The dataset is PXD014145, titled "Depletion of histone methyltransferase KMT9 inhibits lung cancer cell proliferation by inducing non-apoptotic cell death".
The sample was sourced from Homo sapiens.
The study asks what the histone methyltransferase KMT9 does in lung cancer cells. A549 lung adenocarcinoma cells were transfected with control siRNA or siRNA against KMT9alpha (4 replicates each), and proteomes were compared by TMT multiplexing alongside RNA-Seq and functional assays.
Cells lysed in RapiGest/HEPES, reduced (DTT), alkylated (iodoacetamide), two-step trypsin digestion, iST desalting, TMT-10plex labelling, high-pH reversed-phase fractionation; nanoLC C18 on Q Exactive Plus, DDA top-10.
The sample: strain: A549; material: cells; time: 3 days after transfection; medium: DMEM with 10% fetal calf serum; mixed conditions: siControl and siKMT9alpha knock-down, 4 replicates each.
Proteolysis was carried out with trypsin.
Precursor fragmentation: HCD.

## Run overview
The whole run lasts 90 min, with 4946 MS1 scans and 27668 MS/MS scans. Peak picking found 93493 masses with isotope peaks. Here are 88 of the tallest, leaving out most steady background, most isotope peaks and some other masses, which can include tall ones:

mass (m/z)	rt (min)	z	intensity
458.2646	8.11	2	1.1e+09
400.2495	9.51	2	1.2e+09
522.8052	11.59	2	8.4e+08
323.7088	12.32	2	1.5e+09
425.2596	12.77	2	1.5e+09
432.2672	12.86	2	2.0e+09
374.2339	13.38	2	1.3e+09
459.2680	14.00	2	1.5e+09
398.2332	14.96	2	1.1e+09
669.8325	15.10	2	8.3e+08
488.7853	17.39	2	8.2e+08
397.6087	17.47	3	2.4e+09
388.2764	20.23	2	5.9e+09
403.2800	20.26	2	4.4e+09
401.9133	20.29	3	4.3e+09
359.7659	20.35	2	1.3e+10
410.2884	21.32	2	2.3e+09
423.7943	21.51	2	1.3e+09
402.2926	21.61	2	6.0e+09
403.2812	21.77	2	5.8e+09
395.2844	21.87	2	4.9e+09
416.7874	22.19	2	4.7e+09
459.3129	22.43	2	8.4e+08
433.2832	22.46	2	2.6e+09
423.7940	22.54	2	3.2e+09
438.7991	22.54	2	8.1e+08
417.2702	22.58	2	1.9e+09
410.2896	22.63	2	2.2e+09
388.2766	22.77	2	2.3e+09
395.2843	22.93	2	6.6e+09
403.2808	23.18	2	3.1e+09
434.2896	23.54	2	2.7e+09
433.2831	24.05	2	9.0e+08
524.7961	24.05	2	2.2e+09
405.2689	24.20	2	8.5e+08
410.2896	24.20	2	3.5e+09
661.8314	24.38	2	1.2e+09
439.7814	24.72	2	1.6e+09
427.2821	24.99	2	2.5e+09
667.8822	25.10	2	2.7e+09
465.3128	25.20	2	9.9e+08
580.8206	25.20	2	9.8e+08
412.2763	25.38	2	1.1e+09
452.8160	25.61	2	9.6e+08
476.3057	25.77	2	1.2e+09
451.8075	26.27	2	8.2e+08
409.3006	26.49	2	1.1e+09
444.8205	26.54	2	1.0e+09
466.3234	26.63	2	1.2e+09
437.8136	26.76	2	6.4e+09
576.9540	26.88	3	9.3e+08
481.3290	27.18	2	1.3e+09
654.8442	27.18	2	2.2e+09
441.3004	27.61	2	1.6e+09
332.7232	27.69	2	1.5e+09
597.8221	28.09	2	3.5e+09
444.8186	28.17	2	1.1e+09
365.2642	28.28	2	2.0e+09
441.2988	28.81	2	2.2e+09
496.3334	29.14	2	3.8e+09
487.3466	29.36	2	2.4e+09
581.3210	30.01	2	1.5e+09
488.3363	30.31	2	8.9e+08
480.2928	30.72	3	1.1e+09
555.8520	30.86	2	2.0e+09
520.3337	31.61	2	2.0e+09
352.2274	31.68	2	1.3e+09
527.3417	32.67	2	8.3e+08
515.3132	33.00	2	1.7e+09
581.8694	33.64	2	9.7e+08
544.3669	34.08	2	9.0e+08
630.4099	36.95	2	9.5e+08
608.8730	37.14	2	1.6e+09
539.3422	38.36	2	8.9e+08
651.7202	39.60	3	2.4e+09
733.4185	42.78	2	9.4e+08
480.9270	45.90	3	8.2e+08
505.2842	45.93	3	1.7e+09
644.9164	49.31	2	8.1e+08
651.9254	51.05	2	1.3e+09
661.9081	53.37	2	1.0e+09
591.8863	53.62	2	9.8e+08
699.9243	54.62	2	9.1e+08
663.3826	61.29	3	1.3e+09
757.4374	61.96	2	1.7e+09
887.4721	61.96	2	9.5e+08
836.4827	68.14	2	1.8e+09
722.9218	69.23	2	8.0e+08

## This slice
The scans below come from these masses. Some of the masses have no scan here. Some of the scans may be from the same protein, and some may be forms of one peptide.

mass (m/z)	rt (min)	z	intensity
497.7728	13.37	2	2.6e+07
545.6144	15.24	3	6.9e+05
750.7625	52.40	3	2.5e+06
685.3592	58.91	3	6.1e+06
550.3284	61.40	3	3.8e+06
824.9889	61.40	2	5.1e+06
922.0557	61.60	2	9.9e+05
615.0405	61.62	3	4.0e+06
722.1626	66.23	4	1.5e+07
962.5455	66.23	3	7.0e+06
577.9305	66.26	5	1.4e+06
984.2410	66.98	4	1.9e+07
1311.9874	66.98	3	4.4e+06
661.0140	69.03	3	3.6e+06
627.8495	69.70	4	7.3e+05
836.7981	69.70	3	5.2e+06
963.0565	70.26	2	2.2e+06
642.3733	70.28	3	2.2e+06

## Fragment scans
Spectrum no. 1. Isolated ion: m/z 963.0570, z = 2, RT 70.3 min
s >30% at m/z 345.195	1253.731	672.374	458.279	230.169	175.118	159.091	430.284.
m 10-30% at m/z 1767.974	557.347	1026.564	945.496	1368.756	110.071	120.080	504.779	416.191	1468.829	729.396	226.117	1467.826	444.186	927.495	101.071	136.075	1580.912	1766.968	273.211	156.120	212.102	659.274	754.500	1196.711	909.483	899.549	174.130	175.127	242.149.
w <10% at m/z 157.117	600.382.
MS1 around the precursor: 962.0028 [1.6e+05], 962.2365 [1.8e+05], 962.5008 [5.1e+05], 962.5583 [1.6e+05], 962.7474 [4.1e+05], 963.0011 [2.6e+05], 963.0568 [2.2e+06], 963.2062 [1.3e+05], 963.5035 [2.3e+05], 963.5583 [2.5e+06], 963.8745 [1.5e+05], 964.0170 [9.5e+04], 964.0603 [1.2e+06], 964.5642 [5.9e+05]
Candidate sequences:
1. [TMT6plex]-DIVDGPTVWLLQLAR | very high, 99%
Source protein: F-box only protein 17 (FBXO17, Q96EF6)
Explained peaks: b(1)+ at 345.195; y(11)+ at 1253.731; b(4)+ at 672.374; b(2)+ at 458.279; tag ion at 230.169; y(1)+ at 175.118; immonium W at 159.091; a(2)+ at 430.284; b(3)+ at 557.347; b(8)+ at 1026.564; y(12)+ at 1368.756; y(13)+ M+1 at 1468.829; b(5)+ at 729.396; y(13)+ at 1467.826; b(7)+ at 927.495; immonium Q at 101.071; y(14)+ at 1580.912; y(10)+ at 1196.711; b(7)-H2O+ at 909.483; y(7)+ at 899.549; int. LQ at 242.149; y(5)+ at 600.382

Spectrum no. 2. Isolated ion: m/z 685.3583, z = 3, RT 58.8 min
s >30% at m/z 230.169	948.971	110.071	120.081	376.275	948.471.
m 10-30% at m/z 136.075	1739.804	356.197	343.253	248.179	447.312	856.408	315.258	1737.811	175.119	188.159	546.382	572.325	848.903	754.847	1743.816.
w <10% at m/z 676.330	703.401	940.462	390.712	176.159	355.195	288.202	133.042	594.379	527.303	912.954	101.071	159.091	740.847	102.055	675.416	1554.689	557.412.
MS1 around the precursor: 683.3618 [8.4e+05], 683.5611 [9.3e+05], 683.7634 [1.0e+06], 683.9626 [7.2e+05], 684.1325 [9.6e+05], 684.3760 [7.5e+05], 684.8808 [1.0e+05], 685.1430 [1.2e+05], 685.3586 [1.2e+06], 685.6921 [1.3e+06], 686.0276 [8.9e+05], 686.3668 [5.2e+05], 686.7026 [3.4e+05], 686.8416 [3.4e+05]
Candidate sequences:
1. [TMT6plex]-LC[Carbamidomethyl]SLFYTNEEVAK[TMT6plex] plus a sodium ion in place of a proton (+21.982 Da), site not determined | high, 90%
Source protein: Matrin-3 (MATR3, P43243)
Explained peaks: tag ion at 230.169; immonium F at 120.081; y(1)+ at 376.275; immonium Y at 136.075; b(1)+ at 343.253; y(2)+ at 447.312; y(12)++ at 856.408; a(1)+ at 315.258; y(3)+ at 546.382; y(9)++ at 676.330; b(4)+ at 703.401; immonium C(cam) at 133.042; immonium E at 102.055; y(4)+ at 675.416

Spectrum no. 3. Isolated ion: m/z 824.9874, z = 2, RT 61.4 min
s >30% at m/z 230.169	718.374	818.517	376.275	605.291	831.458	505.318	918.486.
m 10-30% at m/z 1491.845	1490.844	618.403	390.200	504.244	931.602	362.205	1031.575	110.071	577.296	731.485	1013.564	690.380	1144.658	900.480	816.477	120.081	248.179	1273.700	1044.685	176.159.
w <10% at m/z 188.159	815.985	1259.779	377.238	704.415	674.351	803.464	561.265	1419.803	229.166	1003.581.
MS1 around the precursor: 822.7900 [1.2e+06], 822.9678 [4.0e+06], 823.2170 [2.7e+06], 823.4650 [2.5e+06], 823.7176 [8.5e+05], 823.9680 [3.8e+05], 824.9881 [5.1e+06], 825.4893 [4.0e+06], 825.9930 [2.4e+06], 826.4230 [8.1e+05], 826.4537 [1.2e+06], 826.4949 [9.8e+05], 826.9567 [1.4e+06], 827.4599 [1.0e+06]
Candidate sequences:
1. [TMT6plex]-C[Carbamidomethyl]NTLISLIEK[TMT6plex] | very high, 99%
Source protein: SWI/SNF-related matrix-associated actin-dependent regulator of chromatin subfamily A member 1 (SMARCA1, P28370)
Explained peaks: tag ion at 230.169; b(4)+ at 718.374; y(5)+ at 818.517; y(1)+ at 376.275; b(3)+ at 605.291; b(5)+ at 831.458; y(2)+ at 505.318; b(6)+ at 918.486; y(3)+ at 618.403; b(1)+ at 390.200; b(2)+ at 504.244; y(6)+ at 931.602; a(1)+ at 362.205; b(7)+ at 1031.575; a(3)+ at 577.296; y(4)+ at 731.485; b(7)-H2O+ at 1013.564; a(4)+ at 690.380; b(8)+ at 1144.658; b(6)-H2O+ at 900.480; precursor-NH3++ at 816.477; b(9)+ at 1273.700; y(7)+ at 1044.685; precursor-H2O++ at 815.985; y(9)+ at 1259.779; a(5)+ at 803.464; a(7)+ at 1003.581

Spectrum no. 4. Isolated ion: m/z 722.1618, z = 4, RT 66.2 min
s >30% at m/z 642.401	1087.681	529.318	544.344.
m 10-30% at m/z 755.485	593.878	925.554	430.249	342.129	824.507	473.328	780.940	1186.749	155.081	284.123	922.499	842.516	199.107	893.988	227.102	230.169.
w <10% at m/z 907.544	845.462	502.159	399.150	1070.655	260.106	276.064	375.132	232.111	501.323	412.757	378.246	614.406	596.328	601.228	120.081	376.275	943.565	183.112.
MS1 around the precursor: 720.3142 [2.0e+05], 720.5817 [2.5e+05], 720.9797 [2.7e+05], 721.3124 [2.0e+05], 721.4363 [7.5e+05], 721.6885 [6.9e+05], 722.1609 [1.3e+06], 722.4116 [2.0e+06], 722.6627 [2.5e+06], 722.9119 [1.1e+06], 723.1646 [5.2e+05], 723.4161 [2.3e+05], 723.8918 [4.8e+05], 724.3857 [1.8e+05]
Candidate sequences:
1. [TMT6plex]-AEVLISTVGPEDC[Carbamidomethyl]VVPFLTRPK[TMT6plex] | very high, 99%
Source protein: Methionine--tRNA ligase, cytoplasmic (MARS1, P56192)
Explained peaks: b(4)+ at 642.401; y(7)+ at 1087.681; b(3)+ at 529.318; y(7)++ at 544.344; b(5)+ at 755.485; y(8)++ at 593.878; b(7)-H2O+ at 925.554; b(2)+ at 430.249; int. PED at 342.129; b(6)-H2O+ at 824.507; y(2)+ at 473.328; y(11)++ at 780.940; y(8)+ at 1186.749; int. GP at 155.081; int. GPE at 284.123; y(14)++ at 922.499; b(6)+ at 842.516; int. PE-CO at 199.107; y(13)++ at 893.988; int. PE at 227.102; tag ion at 230.169; y(12)++ at 845.462; int. PEDC[Carbamidomethyl] at 502.159; int. GPED at 399.150; y(7)-NH3+ at 1070.655; int. C[Carbamidomethyl]V at 260.106; int. DC[Carbamidomethyl] at 276.064; int. DC[Carbamidomethyl]V at 375.132; int. C[Carbamidomethyl]V-CO at 232.111; a(3)+ at 501.323; a(4)+ at 614.406; y(13)+++ at 596.328; int. PEDC[Carbamidomethyl]V at 601.228; immonium F at 120.081; y(1)+ at 376.275; b(7)+ at 943.565

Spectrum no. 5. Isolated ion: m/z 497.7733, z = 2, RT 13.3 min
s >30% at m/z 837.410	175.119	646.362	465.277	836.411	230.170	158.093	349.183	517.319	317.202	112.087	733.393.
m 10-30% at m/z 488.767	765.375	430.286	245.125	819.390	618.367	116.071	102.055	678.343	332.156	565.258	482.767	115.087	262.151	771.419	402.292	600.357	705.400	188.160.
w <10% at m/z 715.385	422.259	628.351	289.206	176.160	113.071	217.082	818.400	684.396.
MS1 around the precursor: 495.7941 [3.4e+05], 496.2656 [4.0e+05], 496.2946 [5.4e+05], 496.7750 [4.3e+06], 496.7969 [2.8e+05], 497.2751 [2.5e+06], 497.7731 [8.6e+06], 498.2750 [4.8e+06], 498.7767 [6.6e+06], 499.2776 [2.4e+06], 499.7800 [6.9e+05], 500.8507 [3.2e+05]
Candidate sequences:
1. [TMT6plex]-SISESSR | very high, 99%
Source protein: Utrophin (UTRN, P46939) (or a close relative)
Explained peaks: y(1)+ at 175.119; b(4)+ at 646.362; tag ion at 230.170; y(1)-NH3+ at 158.093; y(3)+ at 349.183; b(3)+ at 517.319; b(1)+ at 317.202; immonium R-NH3 at 112.087; b(5)+ at 733.393; precursor-H2O++ at 488.767; b(2)+ at 430.286; y(2)-NH3+ at 245.125; a(4)+ at 618.367; immonium E at 102.055; y(6)+ at 678.343; y(3)-NH3+ at 332.156; y(5)+ at 565.258; y(2)+ at 262.151; a(2)+ at 402.292; a(5)+ at 705.400; b(5)-H2O+ at 715.385; b(4)-H2O+ at 628.351; a(1)+ at 289.206; int. SE at 217.082

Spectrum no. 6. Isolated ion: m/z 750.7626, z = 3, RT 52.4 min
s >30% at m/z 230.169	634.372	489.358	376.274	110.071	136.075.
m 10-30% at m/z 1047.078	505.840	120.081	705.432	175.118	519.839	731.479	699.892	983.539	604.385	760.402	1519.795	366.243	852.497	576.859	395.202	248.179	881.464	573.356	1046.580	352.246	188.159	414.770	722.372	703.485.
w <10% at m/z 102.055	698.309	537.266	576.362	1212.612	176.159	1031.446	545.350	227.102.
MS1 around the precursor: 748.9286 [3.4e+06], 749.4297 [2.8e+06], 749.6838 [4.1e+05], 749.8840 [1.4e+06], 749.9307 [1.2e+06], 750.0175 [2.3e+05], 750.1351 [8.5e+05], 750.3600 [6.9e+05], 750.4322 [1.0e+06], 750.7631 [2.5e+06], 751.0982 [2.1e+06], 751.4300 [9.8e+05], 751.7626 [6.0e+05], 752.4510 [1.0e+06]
Candidate sequences:
1. [TMT6plex]-SGK[TMT6plex]PPINDMFTDLK[TMT6plex] | very high, 99%
Source protein: Utrophin (UTRN, P46939)
Explained peaks: tag ion at 230.169; b(8)++ at 634.372; y(2)+ at 489.358; y(1)+ at 376.274; immonium F at 120.081; y(4)+ at 705.432; b(6)++ at 519.839; b(3)+ at 731.479; b(9)++ at 699.892; y(6)+ at 983.539; y(3)+ at 604.385; y(11)++ at 760.402; y(11)+ at 1519.795; b(3)++ at 366.243; y(5)+ at 852.497; b(7)++ at 576.859; b(12)++ at 881.464; b(4)++ at 414.770; a(3)+ at 703.485; int. PPIND at 537.266; y(8)+ at 1212.612

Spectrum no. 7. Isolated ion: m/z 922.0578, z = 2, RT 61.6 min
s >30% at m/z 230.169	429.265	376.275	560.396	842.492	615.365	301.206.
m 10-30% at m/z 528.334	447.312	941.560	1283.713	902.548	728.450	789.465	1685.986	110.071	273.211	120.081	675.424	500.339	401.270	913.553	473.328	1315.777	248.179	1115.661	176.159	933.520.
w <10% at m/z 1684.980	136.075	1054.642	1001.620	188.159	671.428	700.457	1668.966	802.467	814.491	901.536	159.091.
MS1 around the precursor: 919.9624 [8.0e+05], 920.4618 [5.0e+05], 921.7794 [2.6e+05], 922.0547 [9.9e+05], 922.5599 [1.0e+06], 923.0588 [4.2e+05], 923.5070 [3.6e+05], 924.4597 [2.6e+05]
Candidate sequences:
1. [TMT6plex]-AQVSLNVLNDLAK[TMT6plex] | very high, 99%
Source protein: Utrophin (UTRN, P46939)
Explained peaks: tag ion at 230.169; b(2)+ at 429.265; y(1)+ at 376.275; y(3)+ at 560.396; b(6)+ at 842.492; b(4)+ at 615.365; b(1)+ at 301.206; b(3)+ at 528.334; y(2)+ at 447.312; b(7)+ at 941.560; b(10)+ at 1283.713; y(6)+ at 902.548; b(5)+ at 728.450; y(5)+ at 789.465; a(1)+ at 273.211; y(4)+ at 675.424; a(3)+ at 500.339; a(2)+ at 401.270; y(10)+ at 1315.777; y(8)+ at 1115.661; b(8)+ at 1054.642; y(7)+ at 1001.620; a(5)+ at 700.457

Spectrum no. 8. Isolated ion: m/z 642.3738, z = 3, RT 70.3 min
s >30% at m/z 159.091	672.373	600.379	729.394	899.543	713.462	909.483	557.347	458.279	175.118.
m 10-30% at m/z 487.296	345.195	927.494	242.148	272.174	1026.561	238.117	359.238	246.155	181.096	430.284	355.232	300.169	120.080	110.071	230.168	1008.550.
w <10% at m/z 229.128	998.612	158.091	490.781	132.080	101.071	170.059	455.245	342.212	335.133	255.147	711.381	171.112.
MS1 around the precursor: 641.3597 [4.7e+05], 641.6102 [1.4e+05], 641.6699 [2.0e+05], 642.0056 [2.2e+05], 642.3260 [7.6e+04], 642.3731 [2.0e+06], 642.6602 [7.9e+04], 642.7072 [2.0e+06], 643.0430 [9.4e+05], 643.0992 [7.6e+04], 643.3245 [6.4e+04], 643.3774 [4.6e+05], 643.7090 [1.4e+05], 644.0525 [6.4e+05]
The same neutral mass as scan 1, in a different charge state and at about the same time. The peaks in common include scan 1's b(3)+, b(4)+, b(5)+, b(7)+, b(8)+, y(1)+, y(5)+ and y(7)+.
Candidate sequences:
1. [TMT6plex]-DIVDGPTVWLLQLAR | very high, 99%
Source protein: F-box only protein 17 (FBXO17, Q96EF6)
Explained peaks: immonium W at 159.091; b(4)+ at 672.373; y(5)+ at 600.379; b(5)+ at 729.394; y(7)+ at 899.543; y(6)+ at 713.462; b(7)-H2O+ at 909.483; b(3)+ at 557.347; b(2)+ at 458.279; y(1)+ at 175.118; y(4)+ at 487.296; b(1)+ at 345.195; b(7)+ at 927.494; int. LQ at 242.148; int. WL-CO at 272.174; b(8)+ at 1026.561; y(3)+ at 359.238; y(2)+ at 246.155; a(2)+ at 430.284; int. LLQ at 355.232; int. WL at 300.169; tag ion at 230.168; b(8)-H2O+ at 1008.550; y(2)-NH3+ at 229.128; y(8)+ at 998.612; y(1)-NH3+ at 158.091; immonium Q at 101.071; y(3)-NH3+ at 342.212; b(5)-H2O+ at 711.381

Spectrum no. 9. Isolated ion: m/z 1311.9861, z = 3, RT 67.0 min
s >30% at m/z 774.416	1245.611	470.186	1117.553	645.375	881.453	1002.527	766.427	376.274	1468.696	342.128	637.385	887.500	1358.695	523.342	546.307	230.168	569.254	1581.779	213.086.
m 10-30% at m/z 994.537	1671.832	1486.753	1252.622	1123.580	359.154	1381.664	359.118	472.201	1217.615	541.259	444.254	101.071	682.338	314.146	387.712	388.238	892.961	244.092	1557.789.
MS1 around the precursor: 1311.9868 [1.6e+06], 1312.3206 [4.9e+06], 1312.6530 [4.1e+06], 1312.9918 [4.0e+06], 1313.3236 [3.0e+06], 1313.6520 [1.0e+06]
Candidate sequences:
1. [TMT6plex]-SAGTVELDDQIQANLPDEQVLSEEEIDENFK[TMT6plex] | very high, 99%
Source protein: Calpain-1 catalytic subunit (CAPN1, P07384)
Explained peaks: b(6)+ at 774.416; b(10)+ at 1245.611; int. PDEQ at 470.186; b(9)+ at 1117.553; b(5)+ at 645.375; y(5)+ at 881.453; b(8)+ at 1002.527; y(4)+ at 766.427; y(1)+ at 376.274; y(10)+ at 1468.696; int. PDE at 342.128; y(3)+ at 637.385; b(7)+ at 887.500; b(11)+ at 1358.695; y(2)+ at 523.342; b(4)+ at 546.307; tag ion at 230.168; int. PDEQV at 569.254; y(11)+ at 1581.779; int. PD at 213.086; y(6)+ at 994.537; b(14)+ at 1671.832; b(12)+ at 1486.753; y(8)+ at 1252.622; y(7)+ at 1123.580; y(9)+ at 1381.664; int. DDQ at 359.118; int. LDDQ at 472.201; a(10)+ at 1217.615; immonium Q at 101.071; int. PDEQVL at 682.338; int. QAN at 314.146; b(2)+ at 388.238; int. DQ at 244.092; b(13)+ at 1557.789

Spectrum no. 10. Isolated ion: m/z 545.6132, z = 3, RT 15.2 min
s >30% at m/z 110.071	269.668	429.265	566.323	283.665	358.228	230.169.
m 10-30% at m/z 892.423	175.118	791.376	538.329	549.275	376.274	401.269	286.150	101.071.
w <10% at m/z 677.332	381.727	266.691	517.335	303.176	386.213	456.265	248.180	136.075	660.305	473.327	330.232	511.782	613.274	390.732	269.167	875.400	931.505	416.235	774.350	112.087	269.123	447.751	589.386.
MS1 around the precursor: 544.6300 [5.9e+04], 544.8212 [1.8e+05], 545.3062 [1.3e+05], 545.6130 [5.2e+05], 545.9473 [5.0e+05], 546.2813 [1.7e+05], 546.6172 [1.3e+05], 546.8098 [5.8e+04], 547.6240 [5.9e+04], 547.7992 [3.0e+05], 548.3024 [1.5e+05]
Candidate sequences:
1. [TMT6plex]-QAHLTNQYM[Oxidation]QR | very high, 99%
Source protein: Polyadenylate-binding protein 1 (PABPC1, P11940)
Explained peaks: immonium H at 110.071; b(2)+ at 429.265; b(3)+ at 566.323; b(3)++ at 283.665; b(1)+ at 358.228; tag ion at 230.169; y(7)-CH4SO+ at 892.423; y(1)+ at 175.118; y(6)-CH4SO+ at 791.376; a(3)+ at 538.329; y(4)-CH4SO+ at 549.275; a(2)+ at 401.269; y(2)-NH3+ at 286.150; immonium Q at 101.071; y(5)-CH4SO+ at 677.332; b(5)-H2O++ at 381.727; y(2)+ at 303.176; y(3)-CH4SO+ at 386.213; immonium Y at 136.075; a(1)+ at 330.232; b(7)++ at 511.782; y(4)+ at 613.274; b(5)++ at 390.732; immonium R-NH3 at 112.087; b(6)++ at 447.751

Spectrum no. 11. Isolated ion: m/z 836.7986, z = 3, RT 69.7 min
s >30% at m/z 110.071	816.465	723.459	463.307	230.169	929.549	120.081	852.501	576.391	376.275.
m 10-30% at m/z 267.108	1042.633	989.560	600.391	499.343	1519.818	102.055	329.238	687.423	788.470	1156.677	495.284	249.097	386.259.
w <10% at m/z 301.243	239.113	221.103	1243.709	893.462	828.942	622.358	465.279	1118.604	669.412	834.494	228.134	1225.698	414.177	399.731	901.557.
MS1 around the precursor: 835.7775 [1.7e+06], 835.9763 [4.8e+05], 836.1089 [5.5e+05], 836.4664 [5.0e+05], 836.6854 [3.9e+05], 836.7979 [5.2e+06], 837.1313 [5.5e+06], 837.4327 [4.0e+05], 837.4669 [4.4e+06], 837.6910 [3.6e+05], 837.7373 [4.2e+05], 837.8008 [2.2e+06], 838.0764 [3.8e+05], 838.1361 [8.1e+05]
Candidate sequences:
1. [TMT6plex]-VGLTSEILNSFEHEFLSK[TMT6plex] | very high, 99%
Source protein: DNA polymerase alpha subunit B (POLA2, Q14181)
Explained peaks: immonium H at 110.071; b(6)+ at 816.465; y(4)+ at 723.459; y(2)+ at 463.307; tag ion at 230.169; b(7)+ at 929.549; immonium F at 120.081; y(5)+ at 852.501; y(3)+ at 576.391; y(1)+ at 376.275; int. EH at 267.108; b(8)+ at 1042.633; y(6)+ at 989.560; b(4)+ at 600.391; b(3)+ at 499.343; b(12)+ at 1519.818; immonium E at 102.055; b(1)+ at 329.238; b(5)+ at 687.423; a(6)+ at 788.470; b(9)+ at 1156.677; y(6)++ at 495.284; int. EH-H2O at 249.097; b(2)+ at 386.259; a(1)+ at 301.243; int. EH-CO at 239.113; b(10)+ at 1243.709; b(14)++ at 893.462; b(13)++ at 828.942; y(7)+ at 1118.604; b(5)-H2O+ at 669.412; y(5)-H2O+ at 834.494; int. LN at 228.134; b(10)-H2O+ at 1225.698; int. FEH at 414.177; a(7)+ at 901.557

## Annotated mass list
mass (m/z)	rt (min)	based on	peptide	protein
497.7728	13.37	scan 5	[TMT6plex]-SISESSR	UTRN (or a close relative)
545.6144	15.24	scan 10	[TMT6plex]-QAHLTNQYM[Oxidation]QR	PABPC1
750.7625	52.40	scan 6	[TMT6plex]-SGK[TMT6plex]PPINDMFTDLK[TMT6plex]	UTRN
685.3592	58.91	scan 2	[TMT6plex]-LC[Carbamidomethyl]SLFYTNEEVAK[TMT6plex], carrying a sodium ion in place of a proton (+21.982 Da) at an undetermined site	MATR3
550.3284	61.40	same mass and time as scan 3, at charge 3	[TMT6plex]-C[Carbamidomethyl]NTLISLIEK[TMT6plex]	SMARCA1
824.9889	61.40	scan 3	[TMT6plex]-C[Carbamidomethyl]NTLISLIEK[TMT6plex]	SMARCA1
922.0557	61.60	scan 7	[TMT6plex]-AQVSLNVLNDLAK[TMT6plex]	UTRN
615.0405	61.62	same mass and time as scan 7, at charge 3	[TMT6plex]-AQVSLNVLNDLAK[TMT6plex]	UTRN
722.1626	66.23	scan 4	[TMT6plex]-AEVLISTVGPEDC[Carbamidomethyl]VVPFLTRPK[TMT6plex]	MARS1
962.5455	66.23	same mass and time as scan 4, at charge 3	[TMT6plex]-AEVLISTVGPEDC[Carbamidomethyl]VVPFLTRPK[TMT6plex]	MARS1
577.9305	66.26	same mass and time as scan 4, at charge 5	[TMT6plex]-AEVLISTVGPEDC[Carbamidomethyl]VVPFLTRPK[TMT6plex]	MARS1
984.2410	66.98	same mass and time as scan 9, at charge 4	[TMT6plex]-SAGTVELDDQIQANLPDEQVLSEEEIDENFK[TMT6plex]	CAPN1
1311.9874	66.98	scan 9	[TMT6plex]-SAGTVELDDQIQANLPDEQVLSEEEIDENFK[TMT6plex]	CAPN1
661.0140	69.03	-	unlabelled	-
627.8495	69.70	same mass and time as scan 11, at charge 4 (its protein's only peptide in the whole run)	[TMT6plex]-VGLTSEILNSFEHEFLSK[TMT6plex]	POLA2 (rests on one peptide)
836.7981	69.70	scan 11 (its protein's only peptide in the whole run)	[TMT6plex]-VGLTSEILNSFEHEFLSK[TMT6plex]	POLA2 (rests on one peptide)
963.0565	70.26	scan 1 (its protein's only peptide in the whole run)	[TMT6plex]-DIVDGPTVWLLQLAR	FBXO17 (rests on one peptide)
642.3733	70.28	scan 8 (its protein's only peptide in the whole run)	[TMT6plex]-DIVDGPTVWLLQLAR	FBXO17 (rests on one peptide)

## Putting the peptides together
- Scans 5, 6 and 7: 3 peptides of Utrophin (UTRN, P46939). These scans cover residues 48-61, 825-831 and 930-942 of its 3433 residues. 1 of the peptides could also come from a close relative.